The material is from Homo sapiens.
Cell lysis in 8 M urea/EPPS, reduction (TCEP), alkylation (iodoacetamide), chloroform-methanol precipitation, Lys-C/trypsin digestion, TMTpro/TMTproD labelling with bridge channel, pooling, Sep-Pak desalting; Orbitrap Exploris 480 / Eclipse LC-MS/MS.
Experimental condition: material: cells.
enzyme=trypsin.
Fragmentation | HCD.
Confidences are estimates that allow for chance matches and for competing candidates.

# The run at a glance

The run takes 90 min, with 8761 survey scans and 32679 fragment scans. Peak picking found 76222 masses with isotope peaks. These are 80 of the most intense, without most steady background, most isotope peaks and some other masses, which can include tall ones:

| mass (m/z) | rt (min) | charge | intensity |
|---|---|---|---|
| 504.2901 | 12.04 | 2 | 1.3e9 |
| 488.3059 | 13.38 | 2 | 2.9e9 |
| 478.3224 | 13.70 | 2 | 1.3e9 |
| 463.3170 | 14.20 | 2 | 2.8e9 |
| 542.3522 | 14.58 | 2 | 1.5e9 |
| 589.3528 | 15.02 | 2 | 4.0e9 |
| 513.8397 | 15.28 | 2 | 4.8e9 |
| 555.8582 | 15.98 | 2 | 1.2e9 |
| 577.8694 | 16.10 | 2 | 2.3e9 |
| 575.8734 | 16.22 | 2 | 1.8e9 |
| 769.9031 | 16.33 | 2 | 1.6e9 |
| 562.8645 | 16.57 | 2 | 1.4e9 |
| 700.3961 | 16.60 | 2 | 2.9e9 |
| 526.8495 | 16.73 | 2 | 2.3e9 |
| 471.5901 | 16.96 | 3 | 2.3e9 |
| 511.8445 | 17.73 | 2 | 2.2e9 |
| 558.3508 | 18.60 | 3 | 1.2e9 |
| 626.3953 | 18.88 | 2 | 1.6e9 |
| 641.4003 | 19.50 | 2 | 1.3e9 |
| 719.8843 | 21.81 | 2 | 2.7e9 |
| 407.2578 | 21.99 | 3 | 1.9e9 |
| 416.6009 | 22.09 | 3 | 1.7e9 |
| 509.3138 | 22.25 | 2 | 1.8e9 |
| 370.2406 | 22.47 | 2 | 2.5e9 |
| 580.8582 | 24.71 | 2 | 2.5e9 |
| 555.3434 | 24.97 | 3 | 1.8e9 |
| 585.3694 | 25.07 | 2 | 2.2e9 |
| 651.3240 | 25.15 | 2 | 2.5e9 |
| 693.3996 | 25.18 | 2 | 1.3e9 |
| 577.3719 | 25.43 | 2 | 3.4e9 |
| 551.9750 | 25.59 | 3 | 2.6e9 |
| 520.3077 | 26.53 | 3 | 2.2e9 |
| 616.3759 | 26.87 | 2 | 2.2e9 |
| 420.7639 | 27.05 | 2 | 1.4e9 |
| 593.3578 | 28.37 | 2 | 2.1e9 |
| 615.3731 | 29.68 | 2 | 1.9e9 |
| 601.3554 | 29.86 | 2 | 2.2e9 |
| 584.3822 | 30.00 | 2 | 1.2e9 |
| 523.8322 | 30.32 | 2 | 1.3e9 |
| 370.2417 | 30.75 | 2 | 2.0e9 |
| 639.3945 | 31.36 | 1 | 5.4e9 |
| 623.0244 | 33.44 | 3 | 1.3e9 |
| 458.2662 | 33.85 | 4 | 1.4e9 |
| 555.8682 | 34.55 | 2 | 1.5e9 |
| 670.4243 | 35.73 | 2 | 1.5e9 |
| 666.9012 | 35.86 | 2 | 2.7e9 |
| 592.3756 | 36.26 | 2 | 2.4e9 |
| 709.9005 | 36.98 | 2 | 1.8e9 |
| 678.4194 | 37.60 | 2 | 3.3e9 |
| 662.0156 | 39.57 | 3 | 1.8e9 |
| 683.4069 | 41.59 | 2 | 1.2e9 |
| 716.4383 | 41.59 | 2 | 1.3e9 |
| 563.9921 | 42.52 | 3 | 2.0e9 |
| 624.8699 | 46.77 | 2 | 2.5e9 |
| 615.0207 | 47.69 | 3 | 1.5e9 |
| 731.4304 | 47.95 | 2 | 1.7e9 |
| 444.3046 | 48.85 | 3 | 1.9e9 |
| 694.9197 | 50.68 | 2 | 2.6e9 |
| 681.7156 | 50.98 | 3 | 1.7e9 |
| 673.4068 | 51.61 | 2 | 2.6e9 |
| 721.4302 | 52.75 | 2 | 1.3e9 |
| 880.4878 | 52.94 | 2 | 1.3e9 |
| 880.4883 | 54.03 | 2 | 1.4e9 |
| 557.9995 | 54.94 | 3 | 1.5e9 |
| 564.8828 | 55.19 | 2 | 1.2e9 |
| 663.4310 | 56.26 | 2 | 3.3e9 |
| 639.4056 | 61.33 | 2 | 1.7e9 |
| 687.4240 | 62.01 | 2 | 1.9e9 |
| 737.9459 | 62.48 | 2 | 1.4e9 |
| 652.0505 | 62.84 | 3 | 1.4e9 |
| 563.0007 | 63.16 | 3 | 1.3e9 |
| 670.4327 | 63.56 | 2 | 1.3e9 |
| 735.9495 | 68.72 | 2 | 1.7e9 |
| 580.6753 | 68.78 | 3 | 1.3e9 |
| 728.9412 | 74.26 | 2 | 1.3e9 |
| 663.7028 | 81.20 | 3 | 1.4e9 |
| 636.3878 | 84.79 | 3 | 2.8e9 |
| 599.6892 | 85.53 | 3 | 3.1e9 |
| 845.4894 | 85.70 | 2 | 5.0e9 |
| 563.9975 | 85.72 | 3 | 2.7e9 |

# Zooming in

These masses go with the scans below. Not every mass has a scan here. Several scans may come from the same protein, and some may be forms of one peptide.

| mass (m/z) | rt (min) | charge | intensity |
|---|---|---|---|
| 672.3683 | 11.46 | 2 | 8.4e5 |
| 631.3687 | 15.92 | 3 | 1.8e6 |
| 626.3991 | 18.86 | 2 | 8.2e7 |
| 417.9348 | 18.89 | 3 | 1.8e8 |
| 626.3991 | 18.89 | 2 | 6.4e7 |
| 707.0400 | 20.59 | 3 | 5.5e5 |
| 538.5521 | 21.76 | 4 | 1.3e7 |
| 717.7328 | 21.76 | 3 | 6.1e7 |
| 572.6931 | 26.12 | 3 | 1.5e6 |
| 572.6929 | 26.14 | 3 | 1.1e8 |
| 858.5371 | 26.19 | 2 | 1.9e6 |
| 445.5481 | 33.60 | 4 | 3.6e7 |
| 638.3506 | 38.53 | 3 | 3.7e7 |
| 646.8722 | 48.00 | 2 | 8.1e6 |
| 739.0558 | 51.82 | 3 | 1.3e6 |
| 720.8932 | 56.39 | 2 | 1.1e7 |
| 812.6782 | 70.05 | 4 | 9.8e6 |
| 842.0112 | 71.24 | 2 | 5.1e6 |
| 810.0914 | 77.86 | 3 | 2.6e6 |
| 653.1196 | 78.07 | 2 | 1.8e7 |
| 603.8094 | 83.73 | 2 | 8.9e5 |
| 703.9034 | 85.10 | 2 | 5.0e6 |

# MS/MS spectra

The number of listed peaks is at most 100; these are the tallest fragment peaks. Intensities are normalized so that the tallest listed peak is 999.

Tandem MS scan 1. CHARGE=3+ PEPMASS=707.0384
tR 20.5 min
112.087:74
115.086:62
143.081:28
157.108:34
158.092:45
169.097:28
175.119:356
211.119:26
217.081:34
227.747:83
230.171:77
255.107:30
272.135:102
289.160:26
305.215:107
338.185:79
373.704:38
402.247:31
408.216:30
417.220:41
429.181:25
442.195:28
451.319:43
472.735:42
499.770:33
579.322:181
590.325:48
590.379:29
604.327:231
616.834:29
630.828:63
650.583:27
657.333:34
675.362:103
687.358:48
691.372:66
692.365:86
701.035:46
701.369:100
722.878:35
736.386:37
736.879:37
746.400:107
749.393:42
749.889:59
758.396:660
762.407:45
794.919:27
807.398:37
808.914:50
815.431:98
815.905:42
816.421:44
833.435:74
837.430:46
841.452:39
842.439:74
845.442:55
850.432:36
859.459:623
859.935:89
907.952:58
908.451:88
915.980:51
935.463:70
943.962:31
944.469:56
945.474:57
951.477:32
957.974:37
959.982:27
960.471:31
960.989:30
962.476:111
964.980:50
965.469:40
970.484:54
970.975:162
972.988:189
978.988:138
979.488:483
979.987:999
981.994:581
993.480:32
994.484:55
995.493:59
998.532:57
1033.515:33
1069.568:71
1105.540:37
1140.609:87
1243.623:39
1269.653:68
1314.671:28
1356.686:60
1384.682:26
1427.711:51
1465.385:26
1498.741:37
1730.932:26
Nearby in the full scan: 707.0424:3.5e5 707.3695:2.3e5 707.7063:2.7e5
Best match: (tmtpro)-PSDAASEAARPATSTLNR
Assignment confidence: very strong, 99%
From: Eukaryotic translation initiation factor 4 gamma 1 (EIF4G1, Q04637)
Fragment ions:
758.396  y15^2
859.459  y8
175.119  y1
604.327  b3
972.988  b17^2
579.322  y11^2
962.476  b7
305.215  cleaved tag
746.400  b5
675.362  b4
272.135  y2-NH3
701.369  prec-NH3^3
815.431  b6-H2O
1140.609  y11-NH3
833.435  b6
112.087  imm(R-NH3)
842.439  y8-NH3
1069.568  y10-NH3
1269.653  y12-NH3
691.372  y6
630.828  b10^2
115.086  int. AA-CO
1356.686  y13-NH3
749.889  y15-NH3^2
945.474  b7-H2O M+1
998.532  y9-NH3
944.469  b7-H2O
915.980  b16^2
1427.711  y14-NH3
808.914  b14^2
590.325  y5
687.358  y13^2
701.035  prec-H2O^3
158.092  y1-NH3
762.407  y7
815.905  y16^2
749.393  y15-H2O^2
841.452  y8-H2O
1243.623  b10-NH3
1498.741  y15-NH3
807.398  y16-NH3^2
850.432  b15-H2O^2
722.878  y14^2
157.108  y1-H2O
217.081  int. SE
499.770  y9-NH3^2
1033.515  b8
402.247  y3
169.097  int. PA
143.081  int. AA
289.160  y2

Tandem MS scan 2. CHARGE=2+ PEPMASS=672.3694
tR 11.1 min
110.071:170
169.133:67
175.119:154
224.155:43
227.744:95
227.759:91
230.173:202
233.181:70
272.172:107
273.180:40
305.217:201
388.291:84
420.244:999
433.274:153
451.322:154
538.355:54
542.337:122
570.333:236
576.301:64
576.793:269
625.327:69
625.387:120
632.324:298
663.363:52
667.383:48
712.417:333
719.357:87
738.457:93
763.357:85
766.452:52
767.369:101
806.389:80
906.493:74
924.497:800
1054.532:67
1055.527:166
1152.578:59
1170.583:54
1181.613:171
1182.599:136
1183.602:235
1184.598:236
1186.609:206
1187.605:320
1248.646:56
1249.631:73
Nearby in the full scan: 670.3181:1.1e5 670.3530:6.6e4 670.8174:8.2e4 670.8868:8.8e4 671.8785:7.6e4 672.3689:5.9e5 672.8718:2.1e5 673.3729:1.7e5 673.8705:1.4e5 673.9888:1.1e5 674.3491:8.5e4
Best match: (tmtpro)-DPDSSSK(tmtpro)
Assignment confidence: strong, 95%
From: Protein CIP2A (CIP2A, Q8TCG1) (or a close relative)
Fragment ions:
420.244  b1
924.497  y6
712.417  y4
632.324  b3
305.217  cleaved tag
451.322  y1
625.387  y3
719.357  b4
806.389  b5
906.493  y6-H2O
538.355  y2
663.363  prec-H2O^2

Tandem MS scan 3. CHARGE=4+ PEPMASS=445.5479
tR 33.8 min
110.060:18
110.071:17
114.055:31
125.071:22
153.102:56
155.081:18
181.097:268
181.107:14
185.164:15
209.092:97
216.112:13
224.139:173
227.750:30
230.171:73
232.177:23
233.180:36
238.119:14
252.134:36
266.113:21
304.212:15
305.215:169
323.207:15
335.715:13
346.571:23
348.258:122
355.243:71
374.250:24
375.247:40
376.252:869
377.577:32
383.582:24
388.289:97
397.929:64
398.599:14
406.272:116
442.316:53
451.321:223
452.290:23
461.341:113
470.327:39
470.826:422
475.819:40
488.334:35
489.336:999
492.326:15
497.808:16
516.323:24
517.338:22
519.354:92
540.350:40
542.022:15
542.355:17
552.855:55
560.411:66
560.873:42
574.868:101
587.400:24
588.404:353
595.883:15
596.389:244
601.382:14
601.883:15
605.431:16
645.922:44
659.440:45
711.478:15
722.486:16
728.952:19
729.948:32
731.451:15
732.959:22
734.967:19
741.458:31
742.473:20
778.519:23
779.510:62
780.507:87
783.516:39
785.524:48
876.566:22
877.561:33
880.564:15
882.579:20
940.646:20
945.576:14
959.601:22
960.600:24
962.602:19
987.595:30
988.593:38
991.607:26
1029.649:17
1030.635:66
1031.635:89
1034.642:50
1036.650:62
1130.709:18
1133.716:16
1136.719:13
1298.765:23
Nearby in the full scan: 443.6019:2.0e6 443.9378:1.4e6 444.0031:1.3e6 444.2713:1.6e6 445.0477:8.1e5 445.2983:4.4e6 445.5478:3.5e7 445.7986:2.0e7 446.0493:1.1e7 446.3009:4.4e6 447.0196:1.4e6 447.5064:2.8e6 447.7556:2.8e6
Best match: (tmtpro)-ALVAT(-h2o)PGK(tmtpro)K(tmtpro)
Assignment confidence: strong, 90%
From: Nucleolin (NCL, P19338)
Fragment ions:
489.336  b2
376.252  b1
470.826  y3^2
588.404  b3
181.097  int. T(-h2o)P
596.389  y6^2
451.321  y1
305.215  cleaved tag
348.258  a1
461.341  a2
519.354  y4^2
560.411  a3
397.929  y6^3
153.102  int. T(-h2o)P-CO
442.316  y2^2
659.440  b4
645.922  y7^2
560.873  y5^2
252.134  int. AT(-h2o)P
374.250  y5^3
346.571  y4^3
742.473  b5
940.646  y3
155.081  int. AT(-h2o)
238.119  int. T(-h2o)PG

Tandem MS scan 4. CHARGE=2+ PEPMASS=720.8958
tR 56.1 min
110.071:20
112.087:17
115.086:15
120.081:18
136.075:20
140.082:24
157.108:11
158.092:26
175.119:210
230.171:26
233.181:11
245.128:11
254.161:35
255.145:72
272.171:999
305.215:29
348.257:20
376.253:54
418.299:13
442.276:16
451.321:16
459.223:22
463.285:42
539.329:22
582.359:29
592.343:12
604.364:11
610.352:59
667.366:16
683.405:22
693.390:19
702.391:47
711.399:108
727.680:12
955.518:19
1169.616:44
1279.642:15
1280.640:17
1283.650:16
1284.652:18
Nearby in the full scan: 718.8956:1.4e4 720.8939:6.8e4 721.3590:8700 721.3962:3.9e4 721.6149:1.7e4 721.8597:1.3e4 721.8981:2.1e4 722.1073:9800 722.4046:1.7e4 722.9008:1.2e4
Best match: (tmtpro)-ASFTPFVDPR
Assignment confidence: very strong, 99%
From: TRAF2 and NCK-interacting protein kinase (TNIK, Q9UKE5)
Fragment ions:
272.171  y2
175.119  y1
711.399  b4
255.145  y2-NH3
610.352  b3
376.253  b1
1169.616  b8
463.285  b2
254.161  y2-H2O
305.215  cleaved tag
582.359  a3
158.092  y1-NH3
459.223  int. PFVD
683.405  a4
348.257  a1
955.518  b6
693.390  b4-H2O
120.081  imm(F)
112.087  imm(R-NH3)
592.343  b3-H2O
157.108  y1-H2O
245.128  int. PF

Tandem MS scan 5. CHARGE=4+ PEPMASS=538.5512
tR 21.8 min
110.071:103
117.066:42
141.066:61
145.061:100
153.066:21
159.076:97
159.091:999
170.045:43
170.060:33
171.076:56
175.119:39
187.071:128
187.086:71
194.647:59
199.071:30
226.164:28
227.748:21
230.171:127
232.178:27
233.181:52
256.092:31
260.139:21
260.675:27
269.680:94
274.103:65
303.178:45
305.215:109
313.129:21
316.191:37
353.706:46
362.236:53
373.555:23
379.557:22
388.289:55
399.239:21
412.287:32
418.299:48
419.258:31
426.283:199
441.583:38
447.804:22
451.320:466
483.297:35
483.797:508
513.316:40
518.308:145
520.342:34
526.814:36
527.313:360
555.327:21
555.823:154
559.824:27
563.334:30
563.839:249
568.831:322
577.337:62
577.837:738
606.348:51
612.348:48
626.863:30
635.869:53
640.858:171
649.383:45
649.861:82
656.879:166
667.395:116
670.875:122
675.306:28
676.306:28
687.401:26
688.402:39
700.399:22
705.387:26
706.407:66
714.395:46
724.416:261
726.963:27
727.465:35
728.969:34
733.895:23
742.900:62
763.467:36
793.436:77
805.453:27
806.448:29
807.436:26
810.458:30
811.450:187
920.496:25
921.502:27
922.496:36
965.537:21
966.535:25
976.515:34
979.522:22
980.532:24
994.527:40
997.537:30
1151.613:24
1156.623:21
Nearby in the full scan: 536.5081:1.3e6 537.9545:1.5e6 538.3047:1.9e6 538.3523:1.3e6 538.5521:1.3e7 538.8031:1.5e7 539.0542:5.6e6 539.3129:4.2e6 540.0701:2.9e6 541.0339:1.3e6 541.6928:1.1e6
Best match: (tmtpro)-GGK(tmtpro)N(deam)STWSGESK(tmtpro)
Assignment confidence: very strong, 99%
From: Nucleolin (NCL, P19338)
Fragment ions:
159.091  imm(W)
577.837  b6^2
483.797  b4^2
451.320  y1
527.313  b5^2
568.831  b6-H2O^2
724.416  y4
426.283  b3^2
811.450  y5
518.308  b5-H2O^2
187.071  int. GE
670.875  b7^2
667.395  y3
305.215  cleaved tag
145.061  int. SG
159.076  int. GE-CO
269.680  y2^2
793.436  y5-H2O
706.407  y4-H2O
274.103  int. SGE
742.900  b9^2
362.236  b1
353.706  y4-H2O^2
714.395  b8^2
649.383  y3-H2O
117.066  int. SG-CO
520.342  y2-H2O
256.092  int. SGE-H2O
419.258  b2
997.537  y6
226.164  y1^2
260.675  y2-H2O^2
705.387  b8-H2O^2
980.532  y6-H2O M+1
733.895  b9-H2O^2
979.522  y6-H2O

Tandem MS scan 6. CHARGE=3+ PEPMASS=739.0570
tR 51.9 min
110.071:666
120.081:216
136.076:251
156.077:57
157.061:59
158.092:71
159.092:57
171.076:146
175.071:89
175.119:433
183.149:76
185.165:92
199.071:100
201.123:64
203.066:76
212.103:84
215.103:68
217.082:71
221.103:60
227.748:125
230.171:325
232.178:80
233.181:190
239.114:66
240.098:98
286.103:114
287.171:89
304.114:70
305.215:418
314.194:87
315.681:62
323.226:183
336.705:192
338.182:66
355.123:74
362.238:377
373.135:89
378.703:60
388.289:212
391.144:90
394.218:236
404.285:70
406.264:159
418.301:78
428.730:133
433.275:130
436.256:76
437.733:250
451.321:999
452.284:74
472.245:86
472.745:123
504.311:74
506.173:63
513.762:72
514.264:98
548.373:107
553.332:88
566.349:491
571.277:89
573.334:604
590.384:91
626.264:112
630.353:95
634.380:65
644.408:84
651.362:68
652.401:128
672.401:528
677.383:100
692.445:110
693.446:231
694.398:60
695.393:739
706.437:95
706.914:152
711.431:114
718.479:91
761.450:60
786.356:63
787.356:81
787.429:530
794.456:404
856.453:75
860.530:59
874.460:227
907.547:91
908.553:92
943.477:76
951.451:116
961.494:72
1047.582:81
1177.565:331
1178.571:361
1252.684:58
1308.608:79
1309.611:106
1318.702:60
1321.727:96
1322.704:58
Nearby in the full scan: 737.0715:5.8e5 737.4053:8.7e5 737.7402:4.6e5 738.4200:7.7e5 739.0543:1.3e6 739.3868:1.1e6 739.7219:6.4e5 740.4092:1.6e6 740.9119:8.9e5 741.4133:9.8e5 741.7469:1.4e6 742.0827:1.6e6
Best match: (tmtpro)-GPNVDSSTDMLVEDK(tmtpro)
Assignment confidence: strong, 90%
From: Phosphatidylinositol-3,5-bisphosphate 3-phosphatase MTMR3 (MTMR3, Q13615)
Fragment ions:
451.321  y1
695.393  y3
573.334  b3
787.429  b5
672.401  b4
566.349  y2
305.215  cleaved tag
794.456  y4
362.238  b1
1178.571  b9 M+1
1177.565  b9
874.460  b6
286.103  int. STD-H2O
1309.611  b10 M+1
677.383  y3-H2O
908.553  y5 M+1
907.547  y5
391.144  int. DSST
644.408  a4
1308.608  b10
943.477  b7-H2O
856.453  b6-H2O
961.494  b7
304.114  int. STD

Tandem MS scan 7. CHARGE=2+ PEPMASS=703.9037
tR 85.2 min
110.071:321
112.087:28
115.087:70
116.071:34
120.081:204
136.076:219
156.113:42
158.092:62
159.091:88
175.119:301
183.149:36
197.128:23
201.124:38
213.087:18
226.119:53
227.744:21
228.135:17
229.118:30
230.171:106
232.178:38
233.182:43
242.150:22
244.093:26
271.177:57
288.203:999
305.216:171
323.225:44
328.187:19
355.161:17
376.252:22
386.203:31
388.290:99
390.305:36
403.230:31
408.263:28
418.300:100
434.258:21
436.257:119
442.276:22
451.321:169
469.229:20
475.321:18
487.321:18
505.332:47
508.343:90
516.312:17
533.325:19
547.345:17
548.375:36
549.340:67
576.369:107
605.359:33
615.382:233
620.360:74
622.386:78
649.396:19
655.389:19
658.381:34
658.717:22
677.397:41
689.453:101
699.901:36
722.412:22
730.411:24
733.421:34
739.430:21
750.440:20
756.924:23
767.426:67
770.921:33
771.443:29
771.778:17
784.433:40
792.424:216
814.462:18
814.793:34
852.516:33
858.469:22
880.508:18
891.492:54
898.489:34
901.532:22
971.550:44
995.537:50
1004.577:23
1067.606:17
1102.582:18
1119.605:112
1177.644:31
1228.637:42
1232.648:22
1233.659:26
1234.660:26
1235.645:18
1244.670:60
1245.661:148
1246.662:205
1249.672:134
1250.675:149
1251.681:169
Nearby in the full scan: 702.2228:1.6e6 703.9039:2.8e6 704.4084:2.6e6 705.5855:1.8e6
Best match: (tmtpro)-MLQDVLDLR
Assignment confidence: moderate, 65%
Also possible: (tmtpro)-MLQDVIDLR (very weak, 30%)
From: Eukaryotic translation initiation factor 4 gamma 1 (EIF4G1, Q04637) (or a close relative)
Fragment ions for the first candidate:
288.203  y2
175.119  y1
615.382  y5
792.424  b4
305.216  cleaved tag
436.257  b1
1119.605  b7
549.340  b2
158.092  y1-NH3
271.177  y2-NH3
891.492  b5
971.550  y8
677.397  b3
403.230  y3
386.203  y3-NH3
112.087  imm(R-NH3)
408.263  a1
730.411  y6
1004.577  b6
858.469  y7
328.187  int. DVL
649.396  a3
1102.582  b7-NH3
516.312  y4

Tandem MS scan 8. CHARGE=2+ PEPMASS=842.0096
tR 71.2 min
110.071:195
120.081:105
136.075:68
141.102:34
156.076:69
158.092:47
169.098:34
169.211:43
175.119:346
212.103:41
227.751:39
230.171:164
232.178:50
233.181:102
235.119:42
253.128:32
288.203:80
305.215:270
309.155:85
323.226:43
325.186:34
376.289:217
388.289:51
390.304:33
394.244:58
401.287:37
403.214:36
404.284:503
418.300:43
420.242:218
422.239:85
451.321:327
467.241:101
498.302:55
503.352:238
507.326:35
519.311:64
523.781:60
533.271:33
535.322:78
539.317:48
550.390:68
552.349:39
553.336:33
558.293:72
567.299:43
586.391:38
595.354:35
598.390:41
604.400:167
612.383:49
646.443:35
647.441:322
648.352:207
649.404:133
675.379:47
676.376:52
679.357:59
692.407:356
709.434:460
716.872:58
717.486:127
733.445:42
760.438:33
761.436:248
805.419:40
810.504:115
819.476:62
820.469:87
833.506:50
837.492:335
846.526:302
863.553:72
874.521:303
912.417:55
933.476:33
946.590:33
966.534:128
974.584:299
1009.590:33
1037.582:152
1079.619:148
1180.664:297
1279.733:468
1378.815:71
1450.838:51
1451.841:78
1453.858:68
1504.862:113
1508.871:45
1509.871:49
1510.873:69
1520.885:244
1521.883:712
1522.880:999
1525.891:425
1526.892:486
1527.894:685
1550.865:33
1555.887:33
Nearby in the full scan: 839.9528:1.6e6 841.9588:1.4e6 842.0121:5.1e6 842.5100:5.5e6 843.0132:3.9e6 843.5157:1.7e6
Best match: (tmtpro)-VVTLEQPPNLLR
Assignment confidence: very strong, 99%
From: Eukaryotic translation initiation factor 4 gamma 1 (EIF4G1, Q04637)
Fragment ions:
404.284  b1
1279.733  y11
709.434  y6
692.407  y6-NH3
175.119  y1
837.492  y7
846.526  b5
974.584  b6
1180.664  y10
305.215  cleaved tag
503.352  b2
376.289  a1
604.400  b3
1079.619  y9
966.534  y8
717.486  b4
820.469  y7-NH3
422.239  int. PPNL
309.155  int. PPN
288.203  y2
535.322  int. PPNLL
498.302  y4-NH3
612.383  y5
158.092  y1-NH3
586.391  b3-H2O
401.287  y3
595.354  y5-NH3
325.186  int. PNL
946.590  a6

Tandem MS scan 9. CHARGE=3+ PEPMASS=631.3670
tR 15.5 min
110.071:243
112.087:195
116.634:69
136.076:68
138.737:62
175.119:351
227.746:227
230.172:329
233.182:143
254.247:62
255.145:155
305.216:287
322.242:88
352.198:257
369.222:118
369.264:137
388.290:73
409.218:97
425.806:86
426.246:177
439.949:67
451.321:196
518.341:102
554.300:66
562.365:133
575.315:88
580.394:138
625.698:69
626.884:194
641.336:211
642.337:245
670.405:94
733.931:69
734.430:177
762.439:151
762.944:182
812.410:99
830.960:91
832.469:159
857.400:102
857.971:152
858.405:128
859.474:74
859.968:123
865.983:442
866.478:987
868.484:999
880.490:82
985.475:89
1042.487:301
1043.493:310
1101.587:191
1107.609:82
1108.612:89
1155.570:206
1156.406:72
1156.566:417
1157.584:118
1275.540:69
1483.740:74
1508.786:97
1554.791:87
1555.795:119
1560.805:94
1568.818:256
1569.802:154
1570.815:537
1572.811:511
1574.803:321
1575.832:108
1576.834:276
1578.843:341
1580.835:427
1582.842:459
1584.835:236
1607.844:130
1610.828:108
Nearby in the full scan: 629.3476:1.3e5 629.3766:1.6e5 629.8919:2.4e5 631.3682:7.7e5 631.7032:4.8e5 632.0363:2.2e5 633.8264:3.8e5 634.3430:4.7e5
Best match: (tmtpro)-K(tmtpro)LGQSESQGPPR
Assignment confidence: very strong, 99%
From: 26S proteasome non-ATPase regulatory subunit 9 (PSMD9, O00233)
Fragment ions:
175.119  y1
1043.493  y10 M+1
1042.487  y10
305.216  cleaved tag
352.198  y3-NH3
641.336  y6
1155.570  y11
112.087  imm(R-NH3)
762.944  b9^2 M+1
426.246  y4
255.145  y2-NH3
762.439  b9^2
369.264  b1^2
859.968  b11^2 M+1
369.222  y3
518.341  b4^2
857.400  y8
409.218  y4-NH3
985.475  y9
425.806  b2^2
859.474  b11^2
733.931  b8^2
625.698  prec-NH3^3
554.300  y5

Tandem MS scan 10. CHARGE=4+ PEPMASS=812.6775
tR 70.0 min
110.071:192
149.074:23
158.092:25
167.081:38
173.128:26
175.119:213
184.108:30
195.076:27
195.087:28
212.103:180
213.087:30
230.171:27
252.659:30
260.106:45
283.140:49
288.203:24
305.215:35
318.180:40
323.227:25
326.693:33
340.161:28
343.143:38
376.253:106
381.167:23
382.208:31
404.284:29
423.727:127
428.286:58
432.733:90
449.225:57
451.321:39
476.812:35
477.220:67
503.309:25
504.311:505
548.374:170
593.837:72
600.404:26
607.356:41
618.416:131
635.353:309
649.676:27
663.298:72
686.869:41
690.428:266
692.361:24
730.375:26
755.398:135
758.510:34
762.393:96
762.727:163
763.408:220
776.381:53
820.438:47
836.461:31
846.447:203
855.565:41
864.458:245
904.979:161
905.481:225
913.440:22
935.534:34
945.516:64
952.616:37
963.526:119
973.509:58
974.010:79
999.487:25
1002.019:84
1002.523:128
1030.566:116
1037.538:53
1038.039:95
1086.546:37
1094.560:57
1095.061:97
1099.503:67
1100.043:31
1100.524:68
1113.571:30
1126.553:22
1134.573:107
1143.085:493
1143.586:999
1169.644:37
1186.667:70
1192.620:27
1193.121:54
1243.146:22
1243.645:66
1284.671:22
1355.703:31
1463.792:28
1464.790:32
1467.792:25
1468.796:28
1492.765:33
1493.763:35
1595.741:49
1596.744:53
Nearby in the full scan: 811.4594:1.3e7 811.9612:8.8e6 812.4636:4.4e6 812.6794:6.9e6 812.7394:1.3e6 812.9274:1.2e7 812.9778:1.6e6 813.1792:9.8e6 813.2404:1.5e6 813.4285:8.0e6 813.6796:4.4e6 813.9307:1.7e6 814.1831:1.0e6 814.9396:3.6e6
Best match: (tmtpro)-AQMQTVPNAGHWIHADRPQDFIAAIR
Assignment confidence: very strong, 99%
From: sn-1-specific diacylglycerol lipase ABHD11 (ABHD11, Q8NFV4)
Fragment ions:
1143.586  y20^2 M+1
504.311  b2
1143.085  y20^2
635.353  b3
690.428  y6
864.458  b5
905.481  y15^2 M+1
763.408  b4
175.119  y1
846.447  b5-H2O
110.071  imm(H)
212.103  int. PN
762.727  y20^3 M+1
904.979  y15^2
755.398  y13^2
1002.523  y17^2 M+1
963.526  b6
1030.566  y9
1134.573  y20-NH3^2
376.253  b1
1095.061  y19^2 M+1
762.393  y20^3
1038.039  y18^2 M+1
1002.019  y17^2
974.010  b15^2
593.837  y10^2
663.298  int. PNAGHW
1186.667  y10
477.220  int. PNAGH
945.516  b6-H2O
973.509  y16^2
1094.560  y19^2
1193.121  y21^2 M+1
1037.538  y18^2
283.140  int. PNA
260.106  int. QM
686.869  y12^2
607.356  a3
1169.644  y10-NH3
1493.763  y13-NH3 M+1
305.215  cleaved tag
935.534  a6
1492.765  y13-NH3
836.461  a5
382.208  int. VPNA
1355.703  y12-NH3
184.108  int. PN-CO
340.161  int. PNAG
195.087  int. GH
1192.620  y21^2
649.676  b15^3
158.092  y1-NH3
288.203  y2
381.167  int. GHW
1243.146  y22^2
1284.671  b10-H2O

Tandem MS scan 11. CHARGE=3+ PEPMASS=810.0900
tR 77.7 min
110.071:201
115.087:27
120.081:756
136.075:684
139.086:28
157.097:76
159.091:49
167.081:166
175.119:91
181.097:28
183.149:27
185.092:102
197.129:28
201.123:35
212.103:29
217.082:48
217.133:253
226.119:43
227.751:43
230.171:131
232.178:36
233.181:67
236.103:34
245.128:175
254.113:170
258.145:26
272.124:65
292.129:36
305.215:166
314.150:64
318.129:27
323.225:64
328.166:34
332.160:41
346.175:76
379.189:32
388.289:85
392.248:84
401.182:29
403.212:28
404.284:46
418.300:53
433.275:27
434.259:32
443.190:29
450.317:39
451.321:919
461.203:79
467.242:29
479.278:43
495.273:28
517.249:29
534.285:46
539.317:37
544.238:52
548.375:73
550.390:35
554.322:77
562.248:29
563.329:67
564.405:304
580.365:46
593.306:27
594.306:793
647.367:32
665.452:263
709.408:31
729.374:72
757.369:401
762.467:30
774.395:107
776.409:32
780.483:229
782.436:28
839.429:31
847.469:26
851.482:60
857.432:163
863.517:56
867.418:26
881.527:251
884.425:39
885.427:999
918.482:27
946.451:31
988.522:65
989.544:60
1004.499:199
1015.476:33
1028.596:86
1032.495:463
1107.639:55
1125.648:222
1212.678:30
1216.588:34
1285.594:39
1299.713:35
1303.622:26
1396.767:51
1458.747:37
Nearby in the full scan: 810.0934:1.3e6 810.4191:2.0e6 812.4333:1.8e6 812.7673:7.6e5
Best match: (tmtpro)-SSDYQFPSSPFTDTLK(tmtpro)
Assignment confidence: very strong, 99%
From: Protein TASOR (TASOR, Q9UK61)
Fragment ions:
885.427  b5
451.321  y1
594.306  b3
120.081  imm(F)
136.075  imm(Y)
1032.495  b6
757.369  b4
564.405  y2
665.452  y3
217.133  int. FP-CO
881.527  y5
780.483  y4
1125.648  y7
1004.499  a6
245.128  int. FP
254.113  int. PSS-H2O
167.081  int. PS-H2O
305.215  cleaved tag
857.432  a5
185.092  int. PS
1028.596  y6
392.248  b1
461.203  int. PFTD
554.322  y7-H2O^2
157.097  int. PS-CO
346.175  int. PFT
729.374  a4
563.329  y7^2
272.124  int. PSS
314.150  int. FPS-H2O
863.517  y5-H2O
1107.639  y7-H2O
1396.767  y10
217.082  int. TD
479.278  b2
332.160  int. FPS
1285.594  b9-H2O
292.129  int. YQ
1299.713  y9
328.166  int. PFT-H2O
1216.588  b8
1015.476  b6-NH3
762.467  y4-H2O
1212.678  y8
562.248  int. PFTDT
318.129  int. TDT
867.418  b5-H2O
1303.622  b9

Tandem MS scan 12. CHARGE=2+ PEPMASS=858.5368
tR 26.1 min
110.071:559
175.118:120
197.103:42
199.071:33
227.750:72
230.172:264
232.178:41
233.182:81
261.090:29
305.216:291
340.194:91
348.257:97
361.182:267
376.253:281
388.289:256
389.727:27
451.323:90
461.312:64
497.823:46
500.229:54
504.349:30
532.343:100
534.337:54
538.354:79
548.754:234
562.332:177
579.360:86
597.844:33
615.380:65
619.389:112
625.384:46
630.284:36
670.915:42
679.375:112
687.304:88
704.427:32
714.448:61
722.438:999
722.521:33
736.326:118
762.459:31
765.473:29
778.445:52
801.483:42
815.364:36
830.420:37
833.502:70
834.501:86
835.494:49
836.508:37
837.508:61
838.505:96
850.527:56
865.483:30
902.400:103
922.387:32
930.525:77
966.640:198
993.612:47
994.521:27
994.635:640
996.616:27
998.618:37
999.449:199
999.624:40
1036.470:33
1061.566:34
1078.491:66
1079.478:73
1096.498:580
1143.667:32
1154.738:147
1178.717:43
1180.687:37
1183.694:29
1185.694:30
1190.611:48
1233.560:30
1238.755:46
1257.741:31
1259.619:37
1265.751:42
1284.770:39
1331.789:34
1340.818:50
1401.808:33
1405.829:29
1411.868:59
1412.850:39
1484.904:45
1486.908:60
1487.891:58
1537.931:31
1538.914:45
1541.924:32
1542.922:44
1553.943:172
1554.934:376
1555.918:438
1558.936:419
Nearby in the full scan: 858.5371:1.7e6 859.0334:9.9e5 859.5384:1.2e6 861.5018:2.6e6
Best match: (tmtpro)-AWK(tmtpro)PSSK(tmtpro)
Assignment confidence: very strong, 99%
From: Eukaryotic translation initiation factor 4 gamma 1 (EIF4G1, Q04637)
Fragment ions:
722.438  y4
994.635  b3
305.216  cleaved tag
376.253  b1
966.640  a3
562.332  b2
1154.738  y5
348.257  a1
451.323  y1
538.354  y2
534.337  a2
1340.818  y6
625.384  y3
1178.717  b5
1265.751  b6
670.915  y6^2
704.427  y4-H2O

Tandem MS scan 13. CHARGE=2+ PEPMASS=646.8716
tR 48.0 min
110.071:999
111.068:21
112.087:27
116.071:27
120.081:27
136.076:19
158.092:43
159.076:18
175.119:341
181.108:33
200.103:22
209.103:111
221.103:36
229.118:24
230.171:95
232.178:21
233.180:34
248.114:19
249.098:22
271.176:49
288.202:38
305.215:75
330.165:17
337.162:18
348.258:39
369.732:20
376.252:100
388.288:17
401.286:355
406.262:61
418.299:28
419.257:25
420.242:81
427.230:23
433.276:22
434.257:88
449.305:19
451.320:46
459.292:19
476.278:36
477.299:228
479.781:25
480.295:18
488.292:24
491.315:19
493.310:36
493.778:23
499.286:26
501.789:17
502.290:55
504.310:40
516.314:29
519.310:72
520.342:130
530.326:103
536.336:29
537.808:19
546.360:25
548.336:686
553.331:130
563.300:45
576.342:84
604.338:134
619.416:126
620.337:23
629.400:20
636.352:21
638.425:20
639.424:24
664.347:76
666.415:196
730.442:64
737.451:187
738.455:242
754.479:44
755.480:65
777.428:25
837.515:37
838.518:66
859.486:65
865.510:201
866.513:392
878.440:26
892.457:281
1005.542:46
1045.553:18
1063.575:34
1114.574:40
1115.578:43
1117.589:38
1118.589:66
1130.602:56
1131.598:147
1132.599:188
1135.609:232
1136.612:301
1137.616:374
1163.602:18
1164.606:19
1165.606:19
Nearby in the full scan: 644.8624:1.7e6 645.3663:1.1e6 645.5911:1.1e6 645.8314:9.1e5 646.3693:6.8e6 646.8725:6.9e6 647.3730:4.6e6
Best match: (tmtpro)-EETIDILR
Assignment confidence: very strong, 99%
From: Protein CIP2A (CIP2A, Q8TCG1)
Fragment ions:
401.286  y3
175.119  y1
892.457  b5
434.257  b1
664.347  b3
305.215  cleaved tag
859.486  y7
730.442  y6
406.262  a1
271.176  y2-NH3
1005.542  b6
563.300  b2
158.092  y1-NH3
288.202  y2
516.314  y4
112.087  imm(R-NH3)
499.286  y4-NH3
777.428  b4
636.352  a3
629.400  y5

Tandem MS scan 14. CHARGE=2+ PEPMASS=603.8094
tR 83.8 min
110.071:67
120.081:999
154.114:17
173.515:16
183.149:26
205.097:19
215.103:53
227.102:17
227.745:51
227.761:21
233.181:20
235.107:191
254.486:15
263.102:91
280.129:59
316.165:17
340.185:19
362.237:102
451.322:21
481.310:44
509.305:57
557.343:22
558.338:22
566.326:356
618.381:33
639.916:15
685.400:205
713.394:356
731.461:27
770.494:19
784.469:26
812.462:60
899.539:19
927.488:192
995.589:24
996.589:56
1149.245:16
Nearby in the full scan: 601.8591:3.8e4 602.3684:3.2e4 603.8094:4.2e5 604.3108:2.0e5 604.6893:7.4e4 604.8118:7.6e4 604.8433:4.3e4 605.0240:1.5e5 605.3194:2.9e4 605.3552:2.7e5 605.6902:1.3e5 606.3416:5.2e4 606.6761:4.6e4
Best match: (tmtpro)-GFGFVDFN
Assignment confidence: very strong, 98%
From: Nucleolin (NCL, P19338)
Fragment ions:
120.081  imm(F)
566.326  b3
713.394  b4
685.400  a4
927.488  b6
362.237  b1
263.102  y2-NH3
812.462  b5
280.129  y2
509.305  b2
215.103  int. VD
481.310  a2
784.469  a5
205.097  int. FG

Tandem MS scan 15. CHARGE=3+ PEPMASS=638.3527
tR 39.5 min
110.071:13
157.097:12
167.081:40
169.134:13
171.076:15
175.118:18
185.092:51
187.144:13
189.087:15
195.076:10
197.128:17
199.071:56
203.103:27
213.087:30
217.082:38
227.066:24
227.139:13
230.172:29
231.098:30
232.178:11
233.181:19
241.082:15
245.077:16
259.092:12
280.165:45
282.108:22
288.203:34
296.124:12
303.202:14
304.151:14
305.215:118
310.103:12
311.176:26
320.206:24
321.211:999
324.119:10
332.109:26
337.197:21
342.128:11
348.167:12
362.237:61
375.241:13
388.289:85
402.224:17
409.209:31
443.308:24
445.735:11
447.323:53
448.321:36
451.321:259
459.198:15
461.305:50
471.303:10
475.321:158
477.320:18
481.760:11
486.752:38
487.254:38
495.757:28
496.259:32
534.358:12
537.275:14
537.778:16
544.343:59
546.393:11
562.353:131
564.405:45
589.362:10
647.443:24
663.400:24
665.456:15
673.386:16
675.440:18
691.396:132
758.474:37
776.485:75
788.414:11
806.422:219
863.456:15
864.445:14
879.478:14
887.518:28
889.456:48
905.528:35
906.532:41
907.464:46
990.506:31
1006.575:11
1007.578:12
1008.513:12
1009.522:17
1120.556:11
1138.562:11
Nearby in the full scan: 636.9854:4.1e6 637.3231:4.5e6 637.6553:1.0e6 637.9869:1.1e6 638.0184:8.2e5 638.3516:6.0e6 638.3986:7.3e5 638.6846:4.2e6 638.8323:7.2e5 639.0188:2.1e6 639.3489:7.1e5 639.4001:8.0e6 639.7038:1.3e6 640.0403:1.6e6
Best match: (tmtpro)-GLSEDTTEE(-h2o)TLK(tmtpro)
Assignment confidence: weak, 55%
Also possible: (tmtpro)-GLSEDTTEET(-h2o)LK(tmtpro) (very weak, 35%); something else (very weak, 10%)
From: Nucleolin (NCL, P19338)
Fragment ions for the first candidate:
451.321  y1
806.422  b5
475.321  b2
691.396  b4
562.353  b3
305.215  cleaved tag
776.485  y4
362.237  b1
544.343  b3-H2O
447.323  a2
889.456  b6-H2O
907.464  b6
564.405  y2
906.532  y5 M+1
758.474  y4-H2O
905.528  y5
990.506  b7-H2O
887.518  y5-H2O
332.109  int. SED
663.400  a4
647.443  y3-H2O
673.386  b4-H2O
665.456  y3
879.478  a6
1007.578  y6 M+1
534.358  a3
1008.513  b7
342.128  int. TEE(-h2o)
788.414  b5-H2O
546.393  y2-H2O
1006.575  y6
324.119  int. TEE(-h2o)-H2O

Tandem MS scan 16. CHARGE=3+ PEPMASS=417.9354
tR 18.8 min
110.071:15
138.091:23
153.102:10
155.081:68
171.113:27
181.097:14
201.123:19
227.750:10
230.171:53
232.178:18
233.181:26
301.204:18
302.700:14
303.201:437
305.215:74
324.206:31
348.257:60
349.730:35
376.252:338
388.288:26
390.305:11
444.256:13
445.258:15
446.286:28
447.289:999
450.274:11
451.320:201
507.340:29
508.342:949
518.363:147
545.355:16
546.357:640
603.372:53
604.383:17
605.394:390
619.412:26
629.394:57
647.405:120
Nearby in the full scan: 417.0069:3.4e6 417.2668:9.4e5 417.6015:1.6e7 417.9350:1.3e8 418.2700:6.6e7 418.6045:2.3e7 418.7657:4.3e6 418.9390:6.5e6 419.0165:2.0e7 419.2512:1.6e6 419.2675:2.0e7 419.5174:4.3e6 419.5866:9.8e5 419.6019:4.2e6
Best match: (tmtpro)-AAVTPGK(tmtpro)
Assignment confidence: very strong, 98%
From: Nucleolin (NCL, P19338)
Fragment ions:
447.289  b2
508.342  y2
546.357  b3
303.201  y3^2
605.394  y3
376.252  b1
451.320  y1
518.363  a3
647.405  b4
305.215  cleaved tag
155.081  int. PG
348.257  a1
629.394  b4-H2O
171.113  int. AV
619.412  a4
201.123  int. VT

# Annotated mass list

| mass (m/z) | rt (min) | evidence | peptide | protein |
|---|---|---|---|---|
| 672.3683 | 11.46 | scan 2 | (tmtpro)-DPDSSSK(tmtpro) | CIP2A (or a close relative) |
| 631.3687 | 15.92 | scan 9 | (tmtpro)-K(tmtpro)LGQSESQGPPR | PSMD9 |
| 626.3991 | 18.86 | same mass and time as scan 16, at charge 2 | (tmtpro)-AAVTPGK(tmtpro) | NCL |
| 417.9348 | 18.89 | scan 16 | (tmtpro)-AAVTPGK(tmtpro) | NCL |
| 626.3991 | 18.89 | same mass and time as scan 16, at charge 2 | (tmtpro)-AAVTPGK(tmtpro) | NCL |
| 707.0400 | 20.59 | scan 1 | (tmtpro)-PSDAASEAARPATSTLNR | EIF4G1 |
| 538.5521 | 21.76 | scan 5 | (tmtpro)-GGK(tmtpro)N(deam)STWSGESK(tmtpro) | NCL |
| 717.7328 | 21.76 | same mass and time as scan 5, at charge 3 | (tmtpro)-GGK(tmtpro)N(deam)STWSGESK(tmtpro) | NCL |
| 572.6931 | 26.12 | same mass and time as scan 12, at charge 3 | (tmtpro)-AWK(tmtpro)PSSK(tmtpro) | EIF4G1 |
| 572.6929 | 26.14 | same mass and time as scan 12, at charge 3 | (tmtpro)-AWK(tmtpro)PSSK(tmtpro) | EIF4G1 |
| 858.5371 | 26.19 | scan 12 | (tmtpro)-AWK(tmtpro)PSSK(tmtpro) | EIF4G1 |
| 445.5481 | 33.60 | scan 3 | (tmtpro)-ALVAT(-h2o)PGK(tmtpro)K(tmtpro) | NCL |
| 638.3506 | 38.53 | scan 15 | (tmtpro)-GLSEDTTEE(-h2o)TLK(tmtpro) (site uncertain) | NCL |
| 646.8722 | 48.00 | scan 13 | (tmtpro)-EETIDILR | CIP2A |
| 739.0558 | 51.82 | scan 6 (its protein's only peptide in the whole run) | (tmtpro)-GPNVDSSTDMLVEDK(tmtpro) | MTMR3 (rests on one peptide) |
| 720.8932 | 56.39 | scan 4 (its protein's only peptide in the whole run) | (tmtpro)-ASFTPFVDPR | TNIK (rests on one peptide) |
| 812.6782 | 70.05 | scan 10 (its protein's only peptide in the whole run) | (tmtpro)-AQMQTVPNAGHWIHADRPQDFIAAIR | ABHD11 (rests on one peptide) |
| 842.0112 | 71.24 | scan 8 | (tmtpro)-VVTLEQPPNLLR | EIF4G1 |
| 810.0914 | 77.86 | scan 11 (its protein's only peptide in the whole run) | (tmtpro)-SSDYQFPSSPFTDTLK(tmtpro) | TASOR (rests on one peptide) |
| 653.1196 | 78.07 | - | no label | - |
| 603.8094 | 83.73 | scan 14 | (tmtpro)-GFGFVDFN | NCL |
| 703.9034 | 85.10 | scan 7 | (tmtpro)-MLQDVLDLR (I or L uncertain) | EIF4G1 (or a close relative) |

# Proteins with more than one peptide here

- Scans 1, 7, 8 and 12: 4 peptides of Eukaryotic translation initiation factor 4 gamma 1 (EIF4G1, Q04637). These scans cover residues 733-739, 978-986, 1105-1122 and 1532-1543 of its 1599 residues. 1 of the peptides could also come from a close relative.
- Scans 2 and 13: 2 peptides of Protein CIP2A (CIP2A, Q8TCG1). These scans cover residues 292-298 and 826-833 of its 905 residues. 1 of the peptides could also come from a close relative.
- Scans 3, 5, 14, 15 and 16: 5 peptides of Nucleolin (NCL, P19338). These scans cover residues 81-87, 117-125, 475-486, 578-589 and 611-618 of its 710 residues.